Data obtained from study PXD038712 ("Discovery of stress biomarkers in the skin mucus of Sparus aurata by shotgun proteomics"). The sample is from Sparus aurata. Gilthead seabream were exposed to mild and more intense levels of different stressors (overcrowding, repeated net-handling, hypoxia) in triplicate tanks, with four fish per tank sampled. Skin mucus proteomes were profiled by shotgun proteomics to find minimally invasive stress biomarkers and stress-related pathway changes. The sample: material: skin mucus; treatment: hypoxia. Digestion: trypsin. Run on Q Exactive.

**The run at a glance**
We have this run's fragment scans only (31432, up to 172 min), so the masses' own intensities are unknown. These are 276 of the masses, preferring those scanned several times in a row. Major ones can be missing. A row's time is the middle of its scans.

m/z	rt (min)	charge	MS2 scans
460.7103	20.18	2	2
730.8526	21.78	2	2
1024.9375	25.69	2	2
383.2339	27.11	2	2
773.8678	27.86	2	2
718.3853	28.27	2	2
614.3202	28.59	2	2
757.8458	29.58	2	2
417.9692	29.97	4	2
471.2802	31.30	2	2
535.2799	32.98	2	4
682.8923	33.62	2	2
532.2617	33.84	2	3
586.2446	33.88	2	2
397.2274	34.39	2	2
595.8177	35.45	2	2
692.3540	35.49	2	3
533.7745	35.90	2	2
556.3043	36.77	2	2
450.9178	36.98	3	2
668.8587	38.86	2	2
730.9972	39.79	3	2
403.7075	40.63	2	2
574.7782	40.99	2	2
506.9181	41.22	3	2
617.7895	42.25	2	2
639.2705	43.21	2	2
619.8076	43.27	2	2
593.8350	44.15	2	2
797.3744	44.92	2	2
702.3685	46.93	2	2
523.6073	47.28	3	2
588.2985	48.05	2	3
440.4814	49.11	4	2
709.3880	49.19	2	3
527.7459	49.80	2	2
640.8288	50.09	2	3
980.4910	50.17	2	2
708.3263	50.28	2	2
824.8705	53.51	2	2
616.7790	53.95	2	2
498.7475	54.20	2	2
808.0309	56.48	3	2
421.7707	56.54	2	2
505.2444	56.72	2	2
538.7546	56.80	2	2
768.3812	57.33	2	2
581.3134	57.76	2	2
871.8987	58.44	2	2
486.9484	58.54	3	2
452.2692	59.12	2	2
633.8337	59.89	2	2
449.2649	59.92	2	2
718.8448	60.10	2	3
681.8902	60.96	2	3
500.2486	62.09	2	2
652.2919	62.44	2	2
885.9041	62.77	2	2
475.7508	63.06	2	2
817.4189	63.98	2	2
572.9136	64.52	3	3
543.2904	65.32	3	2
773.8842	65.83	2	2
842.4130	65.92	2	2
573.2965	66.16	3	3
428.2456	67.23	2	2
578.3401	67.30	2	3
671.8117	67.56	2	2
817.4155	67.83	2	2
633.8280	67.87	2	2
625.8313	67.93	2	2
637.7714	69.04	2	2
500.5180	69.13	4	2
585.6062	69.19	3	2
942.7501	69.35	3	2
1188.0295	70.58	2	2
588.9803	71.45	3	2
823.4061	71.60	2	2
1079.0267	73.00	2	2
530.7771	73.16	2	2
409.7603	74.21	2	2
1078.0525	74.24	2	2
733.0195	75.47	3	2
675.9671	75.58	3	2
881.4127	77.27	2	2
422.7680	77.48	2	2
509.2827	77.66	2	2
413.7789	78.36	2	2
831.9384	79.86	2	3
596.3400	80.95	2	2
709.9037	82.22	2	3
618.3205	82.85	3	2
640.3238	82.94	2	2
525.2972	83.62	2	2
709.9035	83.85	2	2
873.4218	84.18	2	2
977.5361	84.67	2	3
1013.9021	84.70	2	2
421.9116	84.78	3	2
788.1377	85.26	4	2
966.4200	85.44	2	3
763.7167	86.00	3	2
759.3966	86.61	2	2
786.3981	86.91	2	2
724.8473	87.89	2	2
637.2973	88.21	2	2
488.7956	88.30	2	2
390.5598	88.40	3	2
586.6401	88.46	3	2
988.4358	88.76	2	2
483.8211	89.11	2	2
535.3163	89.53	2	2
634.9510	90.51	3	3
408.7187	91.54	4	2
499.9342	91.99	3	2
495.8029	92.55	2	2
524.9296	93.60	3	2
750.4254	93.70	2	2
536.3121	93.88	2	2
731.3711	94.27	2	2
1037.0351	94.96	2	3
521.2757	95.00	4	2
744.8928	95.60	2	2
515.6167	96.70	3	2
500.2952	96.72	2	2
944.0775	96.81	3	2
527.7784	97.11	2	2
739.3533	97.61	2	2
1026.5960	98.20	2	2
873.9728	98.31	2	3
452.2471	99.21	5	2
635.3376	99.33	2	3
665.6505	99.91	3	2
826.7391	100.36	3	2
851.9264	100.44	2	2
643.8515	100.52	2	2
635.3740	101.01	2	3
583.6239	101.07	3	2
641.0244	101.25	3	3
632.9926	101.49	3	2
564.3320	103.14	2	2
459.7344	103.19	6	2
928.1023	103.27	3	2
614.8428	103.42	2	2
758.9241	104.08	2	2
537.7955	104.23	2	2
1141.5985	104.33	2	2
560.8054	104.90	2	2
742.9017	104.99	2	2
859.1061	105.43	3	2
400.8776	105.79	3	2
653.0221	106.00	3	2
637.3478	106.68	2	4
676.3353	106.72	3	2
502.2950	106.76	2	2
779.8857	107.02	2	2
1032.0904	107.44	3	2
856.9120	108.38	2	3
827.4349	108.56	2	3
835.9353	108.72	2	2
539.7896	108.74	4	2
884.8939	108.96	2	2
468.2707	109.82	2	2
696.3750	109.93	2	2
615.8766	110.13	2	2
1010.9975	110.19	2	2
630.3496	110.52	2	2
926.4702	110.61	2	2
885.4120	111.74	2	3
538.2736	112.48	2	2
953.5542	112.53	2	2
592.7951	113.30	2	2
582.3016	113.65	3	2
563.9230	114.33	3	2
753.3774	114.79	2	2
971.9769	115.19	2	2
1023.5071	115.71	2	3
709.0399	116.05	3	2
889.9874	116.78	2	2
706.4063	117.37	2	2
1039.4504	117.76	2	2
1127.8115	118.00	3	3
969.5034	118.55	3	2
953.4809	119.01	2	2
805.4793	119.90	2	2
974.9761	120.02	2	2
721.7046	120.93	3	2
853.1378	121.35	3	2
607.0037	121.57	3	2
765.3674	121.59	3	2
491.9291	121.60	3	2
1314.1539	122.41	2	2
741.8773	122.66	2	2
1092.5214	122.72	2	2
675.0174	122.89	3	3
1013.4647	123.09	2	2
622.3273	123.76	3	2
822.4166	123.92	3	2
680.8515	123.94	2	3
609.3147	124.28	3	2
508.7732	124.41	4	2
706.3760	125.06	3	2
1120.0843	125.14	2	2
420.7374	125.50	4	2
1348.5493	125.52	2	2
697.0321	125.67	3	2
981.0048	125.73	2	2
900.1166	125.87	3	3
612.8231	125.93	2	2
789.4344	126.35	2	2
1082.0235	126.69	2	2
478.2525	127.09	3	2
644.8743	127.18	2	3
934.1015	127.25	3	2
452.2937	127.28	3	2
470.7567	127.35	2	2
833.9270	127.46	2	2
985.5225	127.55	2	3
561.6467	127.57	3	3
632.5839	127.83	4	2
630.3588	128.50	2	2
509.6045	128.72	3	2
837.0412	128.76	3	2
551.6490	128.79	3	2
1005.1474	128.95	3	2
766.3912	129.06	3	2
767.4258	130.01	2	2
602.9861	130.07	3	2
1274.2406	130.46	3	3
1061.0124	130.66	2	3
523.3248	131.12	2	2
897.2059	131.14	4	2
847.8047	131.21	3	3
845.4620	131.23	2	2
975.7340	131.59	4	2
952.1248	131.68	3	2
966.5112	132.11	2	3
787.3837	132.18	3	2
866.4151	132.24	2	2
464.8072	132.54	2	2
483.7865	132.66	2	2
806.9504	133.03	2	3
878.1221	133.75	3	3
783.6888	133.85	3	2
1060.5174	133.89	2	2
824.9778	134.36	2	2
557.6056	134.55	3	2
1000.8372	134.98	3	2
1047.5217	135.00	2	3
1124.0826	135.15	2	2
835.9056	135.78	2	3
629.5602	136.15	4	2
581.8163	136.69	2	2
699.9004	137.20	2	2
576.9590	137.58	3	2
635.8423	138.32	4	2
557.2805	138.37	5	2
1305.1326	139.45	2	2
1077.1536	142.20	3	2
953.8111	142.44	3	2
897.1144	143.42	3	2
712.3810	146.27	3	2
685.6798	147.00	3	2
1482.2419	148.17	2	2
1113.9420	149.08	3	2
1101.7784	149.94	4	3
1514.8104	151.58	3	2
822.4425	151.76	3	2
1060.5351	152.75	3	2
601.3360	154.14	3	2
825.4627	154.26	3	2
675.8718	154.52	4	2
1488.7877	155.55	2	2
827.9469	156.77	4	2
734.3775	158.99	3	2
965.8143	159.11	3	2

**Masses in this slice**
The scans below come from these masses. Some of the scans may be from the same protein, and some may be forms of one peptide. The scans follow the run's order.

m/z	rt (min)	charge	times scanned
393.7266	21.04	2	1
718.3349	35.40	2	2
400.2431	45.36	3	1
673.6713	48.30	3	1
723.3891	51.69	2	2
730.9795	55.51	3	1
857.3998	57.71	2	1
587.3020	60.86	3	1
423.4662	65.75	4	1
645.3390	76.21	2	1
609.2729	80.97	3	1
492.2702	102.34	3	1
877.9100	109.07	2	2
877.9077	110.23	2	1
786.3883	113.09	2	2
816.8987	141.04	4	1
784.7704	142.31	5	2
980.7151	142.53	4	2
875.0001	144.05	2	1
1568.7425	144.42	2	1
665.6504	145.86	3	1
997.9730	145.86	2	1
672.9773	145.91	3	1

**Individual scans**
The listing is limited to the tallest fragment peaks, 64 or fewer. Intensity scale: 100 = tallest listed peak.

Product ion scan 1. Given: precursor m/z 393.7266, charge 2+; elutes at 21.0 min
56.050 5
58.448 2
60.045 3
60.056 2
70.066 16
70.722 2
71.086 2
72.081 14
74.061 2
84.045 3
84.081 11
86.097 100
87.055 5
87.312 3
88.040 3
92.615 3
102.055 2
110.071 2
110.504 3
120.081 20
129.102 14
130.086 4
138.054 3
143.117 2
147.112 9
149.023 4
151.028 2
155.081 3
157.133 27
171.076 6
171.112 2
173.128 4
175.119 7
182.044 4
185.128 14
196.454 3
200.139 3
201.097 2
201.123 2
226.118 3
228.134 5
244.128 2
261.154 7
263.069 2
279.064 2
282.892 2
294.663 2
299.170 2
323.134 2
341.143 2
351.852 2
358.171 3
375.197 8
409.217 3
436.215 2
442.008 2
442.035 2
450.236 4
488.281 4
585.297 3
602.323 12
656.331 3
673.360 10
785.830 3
Candidates:
- LANLNNK (99%)
Fragment matches:
  147.11 y1
  261.15 y2
  375.20 y3
  488.28 y4
  602.32 y5
  673.36 y6
  185.13 b2
  299.17 b3
  129.10 y1-H2O
  130.09 y1-NH3
  244.13 y2-NH3
  358.17 y3-NH3
  585.30 y5-NH3
  656.33 y6-NH3
  157.13 a2
  200.14 internal NL-CO
  228.13 internal NL
  84.08 imm(K-NH3)
  86.10 imm(L/I)
  87.06 imm(N)

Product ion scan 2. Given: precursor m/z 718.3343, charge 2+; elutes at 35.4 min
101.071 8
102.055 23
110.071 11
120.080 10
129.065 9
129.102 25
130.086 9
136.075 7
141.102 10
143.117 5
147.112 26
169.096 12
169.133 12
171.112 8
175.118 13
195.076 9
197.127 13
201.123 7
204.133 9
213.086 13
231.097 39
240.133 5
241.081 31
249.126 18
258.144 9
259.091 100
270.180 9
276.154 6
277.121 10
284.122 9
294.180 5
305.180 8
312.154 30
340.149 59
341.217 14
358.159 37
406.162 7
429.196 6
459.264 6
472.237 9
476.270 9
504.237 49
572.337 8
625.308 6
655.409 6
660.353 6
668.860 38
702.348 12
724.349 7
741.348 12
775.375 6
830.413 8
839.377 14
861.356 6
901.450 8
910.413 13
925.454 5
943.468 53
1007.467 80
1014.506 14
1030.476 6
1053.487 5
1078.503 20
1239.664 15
Candidates:
- EEVAPADM[Oxidation]TSLEK (99%)
Fragment matches:
  147.11 y1
  276.15 y2
  476.27 y4
  724.35 y6
  839.38 y7
  910.41 y8
  1007.47 y9
  504.24 y9 2+
  1078.50 y10
  259.09 b2
  358.16 b3
  429.20 b4
  129.10 y1-H2O
  130.09 y1-NH3
  258.14 y2-H2O
  660.35 y6-CH4SO
  775.38 y7-CH4SO
  943.47 y9-CH4SO
  472.24 y9-CH4SO 2+
  1014.51 y10-CH4SO
  241.08 b2-H2O
  340.15 b3-H2O
  102.06 a1
  231.10 a2
  141.10 internal AP-CO
  143.12 internal VA-CO
  169.10 internal AP
  171.11 internal VA
  201.12 internal SL
  240.13 internal APA
  284.12 internal PAD

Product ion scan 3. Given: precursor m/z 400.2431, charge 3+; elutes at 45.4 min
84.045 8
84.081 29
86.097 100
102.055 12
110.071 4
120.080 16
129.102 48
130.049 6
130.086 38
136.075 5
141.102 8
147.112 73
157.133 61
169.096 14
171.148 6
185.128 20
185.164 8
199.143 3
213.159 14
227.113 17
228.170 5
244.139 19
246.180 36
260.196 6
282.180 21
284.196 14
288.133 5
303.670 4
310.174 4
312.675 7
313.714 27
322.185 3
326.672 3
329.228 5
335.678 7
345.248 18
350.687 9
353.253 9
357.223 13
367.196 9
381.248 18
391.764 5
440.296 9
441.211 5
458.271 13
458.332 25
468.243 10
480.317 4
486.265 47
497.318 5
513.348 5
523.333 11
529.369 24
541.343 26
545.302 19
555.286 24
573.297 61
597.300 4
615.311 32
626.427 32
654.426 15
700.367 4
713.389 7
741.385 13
Candidates:
- SRLESPALVVK (99%)
Fragment matches:
  147.11 y1
  246.18 y2
  345.25 y3
  458.33 y4
  529.37 y5
  626.43 y6
  313.71 y6 2+
  244.14 b2
  357.22 b3
  486.27 b4
  573.30 b5
  335.68 b6 2+
  741.39 b7
  129.10 y1-H2O
  130.09 y1-NH3
  228.17 y2-H2O
  227.11 b2-NH3
  555.29 b5-H2O
  326.67 b6-H2O 2+
  329.23 a3
  458.27 a4
  545.30 a5
  713.39 a7
  141.10 internal PA-CO
  157.13 internal AL-CO
  169.10 internal PA
  171.15 internal VV-CO
  185.13 internal AL
  185.16 internal LV-CO
  199.14 internal VV
  213.16 internal LV
  282.18 internal PAL
  284.20 internal ALV
  381.25 internal PALV
  480.32 internal PALVV
  84.05 imm(E-H2O)
  84.08 imm(K-NH3)
  86.10 imm(L/I)
  102.06 imm(E)

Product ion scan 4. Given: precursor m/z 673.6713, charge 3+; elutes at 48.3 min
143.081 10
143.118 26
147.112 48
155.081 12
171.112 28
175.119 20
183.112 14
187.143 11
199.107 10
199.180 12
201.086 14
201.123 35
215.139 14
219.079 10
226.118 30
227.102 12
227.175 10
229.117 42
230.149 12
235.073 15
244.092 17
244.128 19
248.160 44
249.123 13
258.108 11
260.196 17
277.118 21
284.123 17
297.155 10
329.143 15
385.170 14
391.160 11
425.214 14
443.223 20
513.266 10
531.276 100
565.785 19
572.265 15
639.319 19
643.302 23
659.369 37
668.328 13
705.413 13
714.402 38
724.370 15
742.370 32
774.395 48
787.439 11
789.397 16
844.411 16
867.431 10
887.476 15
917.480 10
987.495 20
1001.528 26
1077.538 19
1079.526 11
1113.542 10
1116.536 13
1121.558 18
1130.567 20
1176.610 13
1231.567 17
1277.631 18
Candidates:
- ADKQEAVFENLDKPGETK (99%)
Fragment matches:
  147.11 y1
  248.16 y2
  531.28 y5
  659.37 y6
  774.40 y7
  887.48 y8
  1001.53 y9
  1130.57 y10
  565.79 y10 2+
  1277.63 y11
  639.32 y11 2+
  724.37 y13 2+
  443.22 b4
  572.27 b5
  643.30 b6
  742.37 b7
  230.15 y2-H2O
  513.27 y5-H2O
  1113.54 y10-NH3
  844.41 y15-NH3 2+
  297.16 b3-H2O
  425.21 b4-H2O
  143.12 internal AV-CO
  155.08 internal PG
  171.11 internal AV
  201.09 internal EA
  201.12 internal LD-CO
  229.12 internal LD
  244.09 internal EN
  244.13 internal DK
  249.12 internal FE-CO
  258.11 internal QE
  277.12 internal FE
  284.12 internal PGE
  329.14 internal QEA
  385.17 internal PGET
  391.16 internal FEN

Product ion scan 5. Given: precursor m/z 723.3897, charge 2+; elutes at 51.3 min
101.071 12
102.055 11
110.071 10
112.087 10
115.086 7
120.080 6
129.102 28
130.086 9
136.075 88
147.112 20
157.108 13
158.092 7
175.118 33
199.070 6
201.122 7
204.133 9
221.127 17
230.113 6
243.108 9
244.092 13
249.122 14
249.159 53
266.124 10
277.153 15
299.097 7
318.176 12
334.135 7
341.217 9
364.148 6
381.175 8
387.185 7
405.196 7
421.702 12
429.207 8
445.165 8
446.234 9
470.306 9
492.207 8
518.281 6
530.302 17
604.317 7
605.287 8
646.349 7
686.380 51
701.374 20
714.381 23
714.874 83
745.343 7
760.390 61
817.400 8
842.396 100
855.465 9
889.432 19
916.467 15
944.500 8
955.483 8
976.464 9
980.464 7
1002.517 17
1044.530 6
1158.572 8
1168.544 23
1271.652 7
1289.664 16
Candidates:
- RSLITDTEQNLR (99%)
Fragment matches:
  175.12 y1
  530.30 y4
  760.39 y6
  976.46 y8
  1289.66 y11
  470.31 b4
  686.38 b6
  916.47 b8
  1044.53 b9
  1158.57 b10
  1271.65 b11
  157.11 y1-H2O
  158.09 y1-NH3
  429.21 y7-H2O 2+
  714.38 parent-H2O 2+
  714.87 parent-NH3 2+
  101.07 imm(Q)
  102.06 imm(E)
  112.09 imm(R-NH3)
Probably co-isolated: TFDQLPPEESQR/2 at m/z 723.85, with b2 249.12, b3 364.15, b4 492.21, b5 605.29, y6 745.34, y7 842.40, y8 955.48

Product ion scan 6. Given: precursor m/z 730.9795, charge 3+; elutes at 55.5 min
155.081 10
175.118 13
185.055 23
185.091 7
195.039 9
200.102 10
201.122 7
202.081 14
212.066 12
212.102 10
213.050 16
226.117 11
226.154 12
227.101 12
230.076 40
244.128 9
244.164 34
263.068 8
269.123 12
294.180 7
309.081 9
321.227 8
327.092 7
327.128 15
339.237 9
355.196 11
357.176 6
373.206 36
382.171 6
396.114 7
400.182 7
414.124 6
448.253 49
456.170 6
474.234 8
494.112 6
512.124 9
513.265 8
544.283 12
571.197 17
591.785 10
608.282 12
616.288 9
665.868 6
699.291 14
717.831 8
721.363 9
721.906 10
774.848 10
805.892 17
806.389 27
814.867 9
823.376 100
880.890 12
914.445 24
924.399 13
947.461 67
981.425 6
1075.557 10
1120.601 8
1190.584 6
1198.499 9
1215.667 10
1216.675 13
Candidates:
- DNNSDPNDEDKPELC[Carbamidomethyl]PGFK (99%)
Fragment matches:
  294.18 y2
  448.25 y4
  608.28 y5
  721.36 y6
  947.46 y8
  474.23 y8 2+
  1075.56 y9
  1190.58 y10
  717.83 y12 2+
  774.85 y13 2+
  823.38 y14 2+
  880.89 y15 2+
  924.40 y16 2+
  981.43 y17 2+
  230.08 b2
  814.87 y14-NH3 2+
  212.07 b2-H2O
  213.05 b2-NH3
  327.09 b3-NH3
  414.12 b4-NH3
  202.08 a2
  155.08 internal PG
  212.10 internal PN
  226.15 internal KP
  227.10 internal PE
  244.13 internal DK
  327.13 internal DPN
  355.20 internal KPE
  456.17 internal PNDE
  571.20 internal PNDED
  699.29 internal PNDEDK

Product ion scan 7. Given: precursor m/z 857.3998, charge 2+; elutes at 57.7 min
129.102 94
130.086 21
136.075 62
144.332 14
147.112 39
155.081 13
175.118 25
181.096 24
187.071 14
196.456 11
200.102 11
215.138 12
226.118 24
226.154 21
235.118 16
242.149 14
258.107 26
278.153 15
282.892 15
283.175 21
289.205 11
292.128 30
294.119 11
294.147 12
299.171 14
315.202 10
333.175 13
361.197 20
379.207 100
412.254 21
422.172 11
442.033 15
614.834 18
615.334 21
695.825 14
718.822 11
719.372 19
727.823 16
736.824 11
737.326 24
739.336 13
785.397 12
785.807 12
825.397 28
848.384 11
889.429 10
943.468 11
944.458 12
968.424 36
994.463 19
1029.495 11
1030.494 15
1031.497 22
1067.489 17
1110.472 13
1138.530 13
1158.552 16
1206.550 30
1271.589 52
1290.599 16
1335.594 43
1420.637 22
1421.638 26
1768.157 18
Candidates:
- LQHPQAEM[Oxidation]IEQDMK (65%)
- LQHPQAEMIEQDM[Oxidation]K (25%)
These differ only in where the modification sits.
Fragment matches for the first candidate:
  147.11 y1
  278.15 y2
  1110.47 y9
  1335.59 y11
  736.82 y12 2+
  242.15 b2
  379.21 b3
  718.82 b12 2+
  129.10 y1-H2O
  130.09 y1-NH3
  1271.59 y11-CH4SO
  727.82 y12-H2O 2+
  361.20 b3-H2O
  825.40 parent-CH4SO 2+
  848.38 parent-H2O 2+

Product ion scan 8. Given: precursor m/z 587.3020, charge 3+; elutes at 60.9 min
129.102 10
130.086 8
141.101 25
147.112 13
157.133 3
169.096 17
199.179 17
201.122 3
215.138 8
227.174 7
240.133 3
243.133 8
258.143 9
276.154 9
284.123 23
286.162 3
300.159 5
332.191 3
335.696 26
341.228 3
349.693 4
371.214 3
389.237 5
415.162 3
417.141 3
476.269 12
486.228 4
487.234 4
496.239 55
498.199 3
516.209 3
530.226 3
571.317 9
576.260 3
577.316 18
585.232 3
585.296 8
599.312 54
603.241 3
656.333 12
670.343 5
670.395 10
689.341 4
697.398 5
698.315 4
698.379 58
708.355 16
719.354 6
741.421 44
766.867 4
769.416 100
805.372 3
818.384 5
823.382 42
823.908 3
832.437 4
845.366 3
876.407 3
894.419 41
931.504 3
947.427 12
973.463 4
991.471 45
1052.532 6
Against scan 2, this peptide measures about 324.23 Da heavier. Shared peaks include that scan's y1, y2 and y4.
Candidates:
- LAREEVAPADMTSLEK (99%)
Fragment matches:
  147.11 y1
  276.15 y2
  389.24 y3
  476.27 y4
  577.32 y5
  708.36 y6
  823.38 y7
  894.42 y8
  991.47 y9
  496.24 y9 2+
  823.91 y15 2+
  341.23 b3
  599.31 b5
  300.16 b5 2+
  698.38 b6
  349.69 b6 2+
  769.42 b7
  1052.53 b10
  129.10 y1-H2O
  130.09 y1-NH3
  258.14 y2-H2O
  805.37 y7-H2O
  876.41 y8-H2O
  973.46 y9-H2O
  487.23 y9-H2O 2+
  157.13 a2
  571.32 a5
  741.42 a7
  141.10 internal AP-CO
  169.10 internal AP
  201.12 internal SL
  215.14 internal LE-CO
  240.13 internal APA
  243.13 internal LE
  284.12 internal PAD
  415.16 internal PADM
  486.23 internal AREE
  516.21 internal PADMT
  603.24 internal PADMTS

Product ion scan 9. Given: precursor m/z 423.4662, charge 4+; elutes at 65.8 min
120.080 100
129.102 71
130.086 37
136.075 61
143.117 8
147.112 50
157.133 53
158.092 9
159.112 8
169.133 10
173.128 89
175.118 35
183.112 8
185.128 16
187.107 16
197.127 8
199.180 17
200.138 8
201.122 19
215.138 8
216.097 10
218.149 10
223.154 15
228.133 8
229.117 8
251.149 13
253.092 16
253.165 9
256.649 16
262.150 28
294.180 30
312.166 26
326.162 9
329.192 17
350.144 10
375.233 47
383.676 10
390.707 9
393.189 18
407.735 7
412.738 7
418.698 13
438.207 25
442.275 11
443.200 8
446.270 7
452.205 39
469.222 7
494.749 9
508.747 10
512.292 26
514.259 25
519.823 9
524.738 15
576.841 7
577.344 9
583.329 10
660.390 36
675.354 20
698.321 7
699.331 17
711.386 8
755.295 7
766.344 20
Candidates:
- LREDHDHIYHLSR (99%)
Fragment matches:
  175.12 y1
  262.15 y2
  375.23 y3
  512.29 y4
  256.65 y4 2+
  675.35 y5
  514.26 b4
  326.16 b5 2+
  766.34 b6
  383.68 b6 2+
  452.21 b7 2+
  508.75 b8 2+
  158.09 y1-NH3
  253.17 b2-NH3
  443.20 b7-H2O 2+
  136.08 imm(Y)

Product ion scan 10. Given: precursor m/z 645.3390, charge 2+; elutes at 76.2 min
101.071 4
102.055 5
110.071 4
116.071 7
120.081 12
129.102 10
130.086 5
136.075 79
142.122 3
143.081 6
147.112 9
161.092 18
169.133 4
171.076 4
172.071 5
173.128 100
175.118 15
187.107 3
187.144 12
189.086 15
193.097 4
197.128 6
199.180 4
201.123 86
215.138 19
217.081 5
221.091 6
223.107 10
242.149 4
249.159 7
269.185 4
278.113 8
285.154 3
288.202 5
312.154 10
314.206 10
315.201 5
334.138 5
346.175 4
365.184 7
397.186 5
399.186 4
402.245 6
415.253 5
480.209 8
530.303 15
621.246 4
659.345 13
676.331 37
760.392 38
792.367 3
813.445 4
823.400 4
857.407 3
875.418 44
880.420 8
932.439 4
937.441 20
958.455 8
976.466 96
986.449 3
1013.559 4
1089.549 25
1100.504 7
Against scan 5, this peptide measures about 156.10 Da lighter. The peaks in common include scan 5's y1, y4, y6 and y8. Shifted by that mass: scan 5's b4 to 314.21 (b3 here).
Candidates:
- SLITDTEQNLR (99%)
Fragment matches:
  175.12 y1
  288.20 y2
  402.25 y3
  530.30 y4
  659.35 y5
  760.39 y6
  875.42 y7
  976.47 y8
  1089.55 y9
  201.12 b2
  314.21 b3
  415.25 b4
  857.41 y7-H2O
  958.46 y8-H2O
  173.13 a2
  187.14 internal IT-CO
  189.09 internal TD-CO
  197.13 internal IT-H2O
  215.14 internal IT
  217.08 internal TD
  101.07 imm(Q)
  102.06 imm(E)

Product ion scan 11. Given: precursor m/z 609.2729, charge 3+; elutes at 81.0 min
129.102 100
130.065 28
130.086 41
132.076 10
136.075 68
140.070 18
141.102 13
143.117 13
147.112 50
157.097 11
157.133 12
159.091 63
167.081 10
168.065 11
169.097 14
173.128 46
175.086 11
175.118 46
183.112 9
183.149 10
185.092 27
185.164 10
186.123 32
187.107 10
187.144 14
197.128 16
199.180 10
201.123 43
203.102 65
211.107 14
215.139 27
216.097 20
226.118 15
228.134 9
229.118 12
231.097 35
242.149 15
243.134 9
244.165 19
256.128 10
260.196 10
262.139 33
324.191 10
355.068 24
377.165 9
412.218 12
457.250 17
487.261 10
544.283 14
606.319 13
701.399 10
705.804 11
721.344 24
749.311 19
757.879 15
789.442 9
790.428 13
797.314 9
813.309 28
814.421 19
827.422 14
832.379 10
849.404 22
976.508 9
Candidates:
- TEGKPSINWGTMM[Oxidation]DDK (45%)
- TEGKPSINWGTM[Oxidation]MDDK (45%)
These differ only in where the modification sits.
Fragment matches for the first candidate:
  147.11 y1
  262.14 y2
  377.17 y3
  813.31 y7
  705.80 y12 2+
  231.10 b2
  827.42 b8
  129.10 y1-H2O
  130.09 y1-NH3
  749.31 y7-CH4SO
  203.10 a2
  412.22 internal EGKP
  159.09 imm(W)

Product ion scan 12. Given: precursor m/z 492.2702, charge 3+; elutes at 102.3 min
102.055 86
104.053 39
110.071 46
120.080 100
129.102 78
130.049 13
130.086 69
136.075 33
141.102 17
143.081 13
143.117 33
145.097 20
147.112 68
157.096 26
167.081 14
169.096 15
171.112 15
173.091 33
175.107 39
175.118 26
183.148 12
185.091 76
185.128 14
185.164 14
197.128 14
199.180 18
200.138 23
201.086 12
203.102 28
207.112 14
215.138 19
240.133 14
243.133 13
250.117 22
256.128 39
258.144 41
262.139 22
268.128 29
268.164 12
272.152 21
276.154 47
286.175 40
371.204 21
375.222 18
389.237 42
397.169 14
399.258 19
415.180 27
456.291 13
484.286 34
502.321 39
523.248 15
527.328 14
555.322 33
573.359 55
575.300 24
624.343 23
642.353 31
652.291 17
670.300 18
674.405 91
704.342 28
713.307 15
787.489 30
Candidates:
- TTAPSTELTALIEK (99%)
Fragment matches:
  147.11 y1
  276.15 y2
  389.24 y3
  502.32 y4
  573.36 y5
  674.41 y6
  787.49 y7
  203.10 b2
  129.10 y1-H2O
  130.09 y1-NH3
  258.14 y2-H2O
  185.09 b2-H2O
  256.13 b3-H2O
  670.30 b7-H2O
  175.11 a2
  268.16 internal LTA-H2O
  286.18 internal LTA
  399.26 internal LTAL
  415.18 internal PSTE
  102.06 imm(E)
Probably co-isolated: RDVLASMEAELDK/3 at m/z 492.92, with y2 262.14, b3 371.20, y3 375.22, b4 484.29, b5 555.32, y5 575.30, b6 642.35, y6 704.34

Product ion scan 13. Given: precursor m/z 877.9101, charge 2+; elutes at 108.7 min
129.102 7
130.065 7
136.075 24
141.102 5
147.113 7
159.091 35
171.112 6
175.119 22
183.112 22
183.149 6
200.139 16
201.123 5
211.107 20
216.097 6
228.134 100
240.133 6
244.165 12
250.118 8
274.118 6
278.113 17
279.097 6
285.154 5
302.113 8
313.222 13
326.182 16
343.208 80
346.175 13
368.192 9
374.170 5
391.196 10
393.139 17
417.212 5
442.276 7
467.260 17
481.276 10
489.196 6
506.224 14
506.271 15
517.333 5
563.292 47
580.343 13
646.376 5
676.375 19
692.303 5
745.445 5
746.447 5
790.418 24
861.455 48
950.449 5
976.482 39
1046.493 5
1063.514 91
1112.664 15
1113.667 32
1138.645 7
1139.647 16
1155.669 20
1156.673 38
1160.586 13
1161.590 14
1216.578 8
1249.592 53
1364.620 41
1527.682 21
Candidates:
- LNYDWSDANLGYPAR (99%)
Fragment matches:
  175.12 y1
  343.21 y3
  506.27 y4
  563.29 y5
  676.38 y6
  790.42 y7
  861.46 y8
  976.48 y9
  1063.51 y10
  1249.59 y11
  1364.62 y12
  1527.68 y13
  228.13 b2
  391.20 b3
  506.22 b4
  692.30 b5
  326.18 y3-NH3
  1046.49 y10-NH3
  211.11 b2-NH3
  374.17 b3-NH3
  489.20 b4-NH3
  200.14 a2
  171.11 internal LG
  250.12 internal NY-CO
  274.12 internal WS
  278.11 internal NY
  279.10 internal YD
  285.15 internal NLG
  302.11 internal DW
  393.14 internal NYD
  136.08 imm(Y)
  159.09 imm(W)

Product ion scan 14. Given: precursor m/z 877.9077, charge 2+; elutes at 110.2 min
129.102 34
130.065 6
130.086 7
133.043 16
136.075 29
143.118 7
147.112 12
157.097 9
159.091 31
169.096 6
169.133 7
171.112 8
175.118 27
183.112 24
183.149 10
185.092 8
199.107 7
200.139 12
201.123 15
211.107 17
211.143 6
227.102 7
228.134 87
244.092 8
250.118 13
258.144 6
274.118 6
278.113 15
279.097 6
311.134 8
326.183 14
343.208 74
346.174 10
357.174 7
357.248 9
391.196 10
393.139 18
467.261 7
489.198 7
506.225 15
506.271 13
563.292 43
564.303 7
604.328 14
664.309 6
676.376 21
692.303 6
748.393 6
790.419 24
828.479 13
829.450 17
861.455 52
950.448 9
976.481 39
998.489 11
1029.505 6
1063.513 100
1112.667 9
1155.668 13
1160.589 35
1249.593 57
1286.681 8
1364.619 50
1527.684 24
The same precursor as scan 13, but 2 min later. The peaks in common include scan 13's y6, y7, y8, y9, y10, y11, y12 and y13.
Candidates:
- LNYDWSDANLGYPAR (99%)
Fragment matches:
  175.12 y1
  343.21 y3
  506.27 y4
  563.29 y5
  676.38 y6
  790.42 y7
  861.46 y8
  976.48 y9
  1063.51 y10
  1249.59 y11
  1364.62 y12
  1527.68 y13
  228.13 b2
  391.20 b3
  506.23 b4
  692.30 b5
  326.18 y3-NH3
  211.11 b2-NH3
  489.20 b4-NH3
  200.14 a2
  664.31 a5
  143.12 internal LG-CO
  169.10 internal PA
  171.11 internal LG
  250.12 internal NY-CO
  274.12 internal WS
  278.11 internal NY
  279.10 internal YD
  393.14 internal NYD
  136.08 imm(Y)
  159.09 imm(W)

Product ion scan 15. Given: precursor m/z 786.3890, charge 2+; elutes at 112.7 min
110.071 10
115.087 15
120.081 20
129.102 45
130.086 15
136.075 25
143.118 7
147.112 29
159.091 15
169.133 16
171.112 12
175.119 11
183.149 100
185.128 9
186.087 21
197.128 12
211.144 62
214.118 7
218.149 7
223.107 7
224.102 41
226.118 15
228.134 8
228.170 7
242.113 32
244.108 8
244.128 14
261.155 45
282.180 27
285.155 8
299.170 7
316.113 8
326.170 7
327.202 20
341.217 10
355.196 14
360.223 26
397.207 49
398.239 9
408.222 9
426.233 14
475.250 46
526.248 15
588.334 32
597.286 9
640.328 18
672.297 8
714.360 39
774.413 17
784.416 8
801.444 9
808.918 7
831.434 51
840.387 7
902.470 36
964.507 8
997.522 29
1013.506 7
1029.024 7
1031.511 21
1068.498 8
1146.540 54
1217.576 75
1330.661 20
Candidates:
- GSPLADEAGWLDVNK (99%)
Fragment matches:
  147.11 y1
  261.16 y2
  360.22 y3
  475.25 y4
  588.33 y5
  774.41 y6
  831.43 y7
  902.47 y8
  1031.51 y9
  1146.54 y10
  1217.58 y11
  1330.66 y12
  714.36 y13 2+
  242.11 b3
  355.20 b4
  426.23 b5
  129.10 y1-H2O
  130.09 y1-NH3
  244.13 y2-NH3
  1013.51 y9-H2O
  224.10 b3-H2O
  408.22 b5-H2O
  214.12 a3
  327.20 a4
  398.24 a5
  183.15 internal PL-CO
  185.13 internal LA
  211.14 internal PL
  244.11 internal GW
  282.18 internal PLA
  316.11 internal ADE
  397.21 internal PLAD
  526.25 internal PLADE
  597.29 internal PLADEA
  159.09 imm(W)

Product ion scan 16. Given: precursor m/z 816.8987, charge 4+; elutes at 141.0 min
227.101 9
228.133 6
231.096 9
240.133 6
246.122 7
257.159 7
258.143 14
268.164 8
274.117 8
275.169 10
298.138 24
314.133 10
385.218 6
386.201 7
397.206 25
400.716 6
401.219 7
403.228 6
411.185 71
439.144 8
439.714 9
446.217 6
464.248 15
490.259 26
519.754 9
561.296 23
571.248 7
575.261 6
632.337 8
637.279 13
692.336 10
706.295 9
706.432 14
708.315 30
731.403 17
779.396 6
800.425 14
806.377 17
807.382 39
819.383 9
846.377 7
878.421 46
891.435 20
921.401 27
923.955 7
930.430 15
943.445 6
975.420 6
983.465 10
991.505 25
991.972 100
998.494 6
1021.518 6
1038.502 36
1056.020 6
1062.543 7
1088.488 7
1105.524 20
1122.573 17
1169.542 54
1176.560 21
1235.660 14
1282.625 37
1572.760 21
Candidates:
- KYTAPAVC[Carbamidomethyl]FMIPPTDPEAVAIADNMASQQK (99%)
Fragment matches:
  275.17 y2
  403.23 y3
  490.26 y4
  692.34 y6
  806.38 y7
  921.40 y8
  1105.52 y10
  1176.56 y11
  1572.76 y15
  943.45 y18 2+
  991.97 y19 2+
  464.25 b4
  561.30 b5
  632.34 b6
  731.40 b7
  891.44 b8
  446.22 b8 2+
  1038.50 b9
  519.75 b9 2+
  1169.54 b10
  1282.63 b11
  257.16 y2-H2O
  258.14 y2-NH3
  385.22 y3-H2O
  386.20 y3-NH3
  975.42 y9-NH3
  1088.49 y10-NH3
  983.47 y19-NH3 2+
  227.10 internal PE
  240.13 internal APA
  268.16 internal PAV
  298.14 internal PEA
  314.13 internal PTD
  397.21 internal PEAV
  411.19 internal PPTD
  439.14 internal C[Carbamidomethyl]FM
  575.26 internal PAVC[Carbamidomethyl]F
  637.28 internal PPTDPE

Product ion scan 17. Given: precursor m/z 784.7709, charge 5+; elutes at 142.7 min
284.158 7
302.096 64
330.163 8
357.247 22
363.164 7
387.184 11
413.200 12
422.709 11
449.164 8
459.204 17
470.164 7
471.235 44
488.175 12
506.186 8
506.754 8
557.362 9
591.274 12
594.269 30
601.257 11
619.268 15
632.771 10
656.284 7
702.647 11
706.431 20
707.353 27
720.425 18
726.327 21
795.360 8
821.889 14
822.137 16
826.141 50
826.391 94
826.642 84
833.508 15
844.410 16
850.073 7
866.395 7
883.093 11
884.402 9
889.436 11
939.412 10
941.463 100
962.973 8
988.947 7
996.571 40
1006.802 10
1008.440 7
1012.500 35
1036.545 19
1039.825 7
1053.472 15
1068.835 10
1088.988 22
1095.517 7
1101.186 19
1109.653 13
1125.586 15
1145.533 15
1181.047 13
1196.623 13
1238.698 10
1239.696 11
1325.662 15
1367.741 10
Candidates:
- GFGEDLPSVENEVEEHNIFHSEVEALAPHISTSGDK (90%)
Fragment matches:
  594.27 y6
  707.35 y7
  844.41 y8
  422.71 y8 2+
  941.46 y9
  471.24 y9 2+
  1012.50 y10
  506.75 y10 2+
  1125.59 y11
  1196.62 y12
  1325.66 y13
  889.44 y17 2+
  962.97 y18 2+
  1006.80 y27 3+
  1039.83 y28 3+
  1068.84 y29 3+
  1101.19 y30 3+
  506.19 b5
  619.27 b6
  488.18 b5-H2O
  601.26 b6-H2O
  884.40 b9-H2O
  591.27 a6
  284.16 internal PSV
  302.10 internal GED
  413.20 internal DLPS
  449.16 internal FGED
  656.28 internal PSVENE

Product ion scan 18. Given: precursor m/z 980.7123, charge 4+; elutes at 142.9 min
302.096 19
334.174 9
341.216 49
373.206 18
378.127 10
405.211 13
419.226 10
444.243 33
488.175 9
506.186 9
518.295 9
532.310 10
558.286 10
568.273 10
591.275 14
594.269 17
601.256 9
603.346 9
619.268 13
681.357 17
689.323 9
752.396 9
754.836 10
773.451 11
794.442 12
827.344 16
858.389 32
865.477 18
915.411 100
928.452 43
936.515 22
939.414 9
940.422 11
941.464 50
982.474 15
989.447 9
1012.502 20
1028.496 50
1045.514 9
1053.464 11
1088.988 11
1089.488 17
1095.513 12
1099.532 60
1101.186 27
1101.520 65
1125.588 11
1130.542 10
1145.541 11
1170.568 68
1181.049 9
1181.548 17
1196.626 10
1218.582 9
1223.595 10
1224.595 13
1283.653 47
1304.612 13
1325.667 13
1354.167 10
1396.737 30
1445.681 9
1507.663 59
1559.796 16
Same neutral mass as scan 17, at another charge and at about the same time. Recurring here: that scan's b6, y6, y9, y10, y11, y12, y13 and y30 3+.
Candidates:
- GFGEDLPSVENEVEEHNIFHSEVEALAPHISTSGDK (60%)
Fragment matches:
  594.27 y6
  941.46 y9
  1012.50 y10
  1125.59 y11
  1196.63 y12
  1325.67 y13
  1101.19 y30 3+
  506.19 b5
  619.27 b6
  488.18 b5-H2O
  601.26 b6-H2O
  989.45 b18-H2O 2+
  591.28 a6
  1101.52 y30 3+ M+1

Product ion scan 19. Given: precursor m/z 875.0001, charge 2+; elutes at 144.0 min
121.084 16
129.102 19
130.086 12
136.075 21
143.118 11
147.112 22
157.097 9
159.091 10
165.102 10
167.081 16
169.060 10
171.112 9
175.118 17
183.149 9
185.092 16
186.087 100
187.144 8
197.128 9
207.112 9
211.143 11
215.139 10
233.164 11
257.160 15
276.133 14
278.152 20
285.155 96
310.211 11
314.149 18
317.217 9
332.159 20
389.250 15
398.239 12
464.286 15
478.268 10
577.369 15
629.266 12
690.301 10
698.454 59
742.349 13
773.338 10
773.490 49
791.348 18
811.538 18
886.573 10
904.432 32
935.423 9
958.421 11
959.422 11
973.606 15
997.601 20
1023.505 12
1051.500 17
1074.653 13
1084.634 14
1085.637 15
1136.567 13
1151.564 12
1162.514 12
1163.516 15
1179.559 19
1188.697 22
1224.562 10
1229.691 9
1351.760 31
Candidates:
- ANVIYNTSLPVLFGIK (99%)
Fragment matches:
  147.11 y1
  317.22 y3
  464.29 y4
  577.37 y5
  773.49 y7
  886.57 y8
  973.61 y9
  1074.65 y10
  1188.70 y11
  1351.76 y12
  186.09 b2
  285.16 b3
  398.24 b4
  129.10 y1-H2O
  130.09 y1-NH3
  169.06 b2-NH3
  257.16 a3
  143.12 internal GI-CO
  171.11 internal GI
  183.15 internal LP-CO
  197.13 internal PV
  211.14 internal LP
  310.21 internal LPV
  136.08 imm(Y)
Probably co-isolated: AAFSHDLSEFGLDGSSGELPLVTIR/3 at m/z 873.44, with y1 175.12, y3 389.25, b6 629.27, y6 698.45, b7 742.35, y7 811.54, b9 958.42, y9 997.60, y10 1084.63, b11 1162.51

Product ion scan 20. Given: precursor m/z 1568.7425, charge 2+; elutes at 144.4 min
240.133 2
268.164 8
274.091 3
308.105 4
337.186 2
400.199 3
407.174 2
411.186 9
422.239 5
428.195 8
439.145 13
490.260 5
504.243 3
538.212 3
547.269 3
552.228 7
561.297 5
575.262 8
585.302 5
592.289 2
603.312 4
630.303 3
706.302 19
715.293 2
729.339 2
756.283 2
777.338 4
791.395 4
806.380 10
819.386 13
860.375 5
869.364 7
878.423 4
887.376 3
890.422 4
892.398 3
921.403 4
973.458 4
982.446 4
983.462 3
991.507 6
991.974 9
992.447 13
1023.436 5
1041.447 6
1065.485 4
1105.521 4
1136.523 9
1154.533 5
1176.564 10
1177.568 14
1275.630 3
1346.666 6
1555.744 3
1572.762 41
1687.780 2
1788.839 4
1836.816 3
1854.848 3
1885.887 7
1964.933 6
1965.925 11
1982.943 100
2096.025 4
Against scan 16, this peptide measures about 128.10 Da lighter. Recurring here: scan 16's y4, y7, y8, y10, y11, y15 and y19 2+. Moved by the same mass: that scan's b6 to 504.24 (b5 here), b7 to 603.31 (b6 here), b10 to 1041.45 (b9 here), b11 to 1154.53 (b10 here).
Candidates:
- YTAPAVC[Carbamidomethyl]FMIPPTDPEAVAIADNMASQQK (99%)
Fragment matches:
  490.26 y4
  561.30 y5
  806.38 y7
  921.40 y8
  992.45 y9
  1105.52 y10
  1176.56 y11
  1275.63 y12
  1346.67 y13
  1572.76 y15
  1687.78 y16
  1788.84 y17
  1885.89 y18
  1982.94 y19
  991.97 y19 2+
  2096.03 y20
  504.24 b5
  603.31 b6
  1041.45 b9
  1154.53 b10
  1555.74 y15-NH3
  1964.93 y19-H2O
  1965.93 y19-NH3
  983.46 y19-NH3 2+
  585.30 b6-H2O
  892.40 b8-H2O
  1023.44 b9-H2O
  1136.52 b10-H2O
  240.13 internal APA
  268.16 internal PAV
  308.11 internal C[Carbamidomethyl]F
  407.17 internal VC[Carbamidomethyl]F
  411.19 internal PPTD
  428.20 internal PAVC[Carbamidomethyl]
  439.15 internal C[Carbamidomethyl]FM
  538.21 internal VC[Carbamidomethyl]FM
  552.23 internal C[Carbamidomethyl]FMI
  575.26 internal PAVC[Carbamidomethyl]F
  706.30 internal PAVC[Carbamidomethyl]FM
  1177.57 y11 M+1

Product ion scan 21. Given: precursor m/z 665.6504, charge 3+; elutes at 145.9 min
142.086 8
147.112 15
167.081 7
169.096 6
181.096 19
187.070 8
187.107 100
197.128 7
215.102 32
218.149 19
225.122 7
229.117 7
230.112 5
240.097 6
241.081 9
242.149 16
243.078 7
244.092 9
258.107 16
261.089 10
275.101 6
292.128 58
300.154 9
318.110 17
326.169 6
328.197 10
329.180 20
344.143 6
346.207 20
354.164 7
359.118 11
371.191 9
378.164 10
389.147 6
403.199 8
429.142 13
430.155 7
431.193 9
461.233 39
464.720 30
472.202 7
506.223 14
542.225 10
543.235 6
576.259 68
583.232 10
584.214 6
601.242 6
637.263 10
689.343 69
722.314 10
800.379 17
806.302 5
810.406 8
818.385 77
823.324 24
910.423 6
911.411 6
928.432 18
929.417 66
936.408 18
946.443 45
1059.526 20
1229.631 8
Candidates:
- DVYQMEGLIQELDDQAK (99%)
Fragment matches:
  147.11 y1
  218.15 y2
  346.21 y3
  461.23 y4
  576.26 y5
  689.34 y6
  818.39 y7
  946.44 y8
  1059.53 y9
  1229.63 y11
  215.10 b2
  378.16 b3
  506.22 b4
  637.26 b5
  823.32 b7
  936.41 b8
  328.20 y3-H2O
  329.18 y3-NH3
  800.38 y7-H2O
  928.43 y8-H2O
  929.42 y8-NH3
  464.72 y8-H2O 2+
  806.30 b7-NH3
  187.11 a2
  187.07 internal EG
  229.12 internal LD
  230.11 internal QE-CO
  240.10 internal QE-H2O
  242.15 internal IQ
  243.08 internal ME-H2O
  244.09 internal DQ
  258.11 internal QE
  261.09 internal ME
  292.13 internal YQ
  300.15 internal EGL
  318.11 internal MEG
  344.14 internal LDD
  359.12 internal DDQ
  371.19 internal IQE
  389.15 internal QME
  430.16 internal DDQA
  431.19 internal MEGL
  472.20 internal LDDQ

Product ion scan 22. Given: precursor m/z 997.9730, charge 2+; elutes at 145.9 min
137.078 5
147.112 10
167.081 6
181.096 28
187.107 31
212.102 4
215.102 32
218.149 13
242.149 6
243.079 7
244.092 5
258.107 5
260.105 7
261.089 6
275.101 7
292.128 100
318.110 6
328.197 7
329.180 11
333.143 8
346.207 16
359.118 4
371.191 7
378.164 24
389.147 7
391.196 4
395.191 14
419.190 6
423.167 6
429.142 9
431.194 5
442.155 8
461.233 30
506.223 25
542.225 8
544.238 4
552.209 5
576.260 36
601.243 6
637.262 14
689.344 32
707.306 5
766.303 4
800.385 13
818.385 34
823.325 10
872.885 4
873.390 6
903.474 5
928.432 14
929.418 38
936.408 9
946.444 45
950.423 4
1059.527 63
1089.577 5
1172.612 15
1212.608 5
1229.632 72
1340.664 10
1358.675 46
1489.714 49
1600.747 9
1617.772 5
Same neutral mass as scan 21, in a different charge state and at about the same time. Shared peaks include scan 21's y3, y4, y5, y6, y7, y8, y9 and y11.
Candidates:
- DVYQMEGLIQELDDQAK (99%)
Fragment matches:
  147.11 y1
  218.15 y2
  346.21 y3
  461.23 y4
  576.26 y5
  689.34 y6
  818.39 y7
  946.44 y8
  1059.53 y9
  1172.61 y10
  1229.63 y11
  1358.68 y12
  1489.71 y13
  1617.77 y14
  215.10 b2
  378.16 b3
  506.22 b4
  637.26 b5
  766.30 b6
  823.33 b7
  936.41 b8
  328.20 y3-H2O
  329.18 y3-NH3
  928.43 y8-H2O
  929.42 y8-NH3
  1212.61 y11-NH3
  1340.66 y12-H2O
  1600.75 y14-NH3
  187.11 a2
  242.15 internal IQ
  243.08 internal ME-H2O
  244.09 internal DQ
  258.11 internal QE
  260.11 internal QM
  261.09 internal ME
  292.13 internal YQ
  318.11 internal MEG
  359.12 internal DDQ
  371.19 internal IQE
  389.15 internal QME
  391.20 internal VYQ
  423.17 internal YQM
  431.19 internal MEGL
  552.21 internal YQME

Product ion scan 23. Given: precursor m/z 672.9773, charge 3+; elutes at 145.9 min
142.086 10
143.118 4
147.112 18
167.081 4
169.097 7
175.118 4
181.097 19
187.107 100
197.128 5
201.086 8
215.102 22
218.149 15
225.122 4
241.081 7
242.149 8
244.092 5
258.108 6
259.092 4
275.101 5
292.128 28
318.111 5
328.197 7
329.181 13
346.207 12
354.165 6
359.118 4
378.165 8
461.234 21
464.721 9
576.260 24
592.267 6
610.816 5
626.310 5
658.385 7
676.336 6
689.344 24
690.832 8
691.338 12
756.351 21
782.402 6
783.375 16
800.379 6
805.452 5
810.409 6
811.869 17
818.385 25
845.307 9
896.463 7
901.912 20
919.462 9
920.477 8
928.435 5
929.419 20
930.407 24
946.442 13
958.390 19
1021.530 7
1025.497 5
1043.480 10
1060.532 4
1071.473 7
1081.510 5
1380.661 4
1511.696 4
Candidates: not identified

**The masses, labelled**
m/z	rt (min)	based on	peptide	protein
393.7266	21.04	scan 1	LANLNNK	PPL
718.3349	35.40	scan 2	EEVAPADM[Oxidation]TSLEK	PPL
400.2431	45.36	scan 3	SRLESPALVVK	PPL
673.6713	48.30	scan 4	ADKQEAVFENLDKPGETK	SQOR
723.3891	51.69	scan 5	RSLITDTEQNLR	PPL
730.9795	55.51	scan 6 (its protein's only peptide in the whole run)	DNNSDPNDEDKPELC[Carbamidomethyl]PGFK	EXOSC10 (rests on one peptide)
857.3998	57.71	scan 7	LQHPQAEM[Oxidation]IEQDMK (site uncertain)	PPL
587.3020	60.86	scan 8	LAREEVAPADMTSLEK	PPL
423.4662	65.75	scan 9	LREDHDHIYHLSR	PPL
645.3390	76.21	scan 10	SLITDTEQNLR	PPL
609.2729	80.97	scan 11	TEGKPSINWGTMM[Oxidation]DDK (site uncertain)	PPL
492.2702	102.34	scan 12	TTAPSTELTALIEK	PPL
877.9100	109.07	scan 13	LNYDWSDANLGYPAR	PPL
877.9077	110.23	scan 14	LNYDWSDANLGYPAR	PPL
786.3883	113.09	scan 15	GSPLADEAGWLDVNK	SQOR
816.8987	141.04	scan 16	KYTAPAVC[Carbamidomethyl]FMIPPTDPEAVAIADNMASQQK	PPL
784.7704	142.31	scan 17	GFGEDLPSVENEVEEHNIFHSEVEALAPHISTSGDK	PPL
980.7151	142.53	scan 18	GFGEDLPSVENEVEEHNIFHSEVEALAPHISTSGDK (uncertain)	PPL, if the peptide is right
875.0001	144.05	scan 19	ANVIYNTSLPVLFGIK	SQOR
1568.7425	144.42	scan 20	YTAPAVC[Carbamidomethyl]FMIPPTDPEAVAIADNMASQQK	PPL
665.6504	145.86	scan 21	DVYQMEGLIQELDDQAK	PPL
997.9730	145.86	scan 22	DVYQMEGLIQELDDQAK	PPL
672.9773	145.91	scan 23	not assigned	-

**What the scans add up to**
- Scans 1, 2, 3, 5, 7, 8, 9, 10, 11, 12, 13, 14, 16, 17, 20, 21 and 22: 15 peptides of Periplakin (PPL, A0A671V0I1). These scans cover residues 16-29, 91-104, 113-184, 233-247, 349-365, 438-467, 635-650, 666-677 and 826-836 of its 1758 residues. Scan 18 may belong here too.
- Scans 4, 15 and 19: 3 peptides of Sulfide:quinone oxidoreductase, mitochondrial (SQOR, A0A671WFM4). These scans cover residues 283-298, 326-343 and 364-378 of its 508 residues.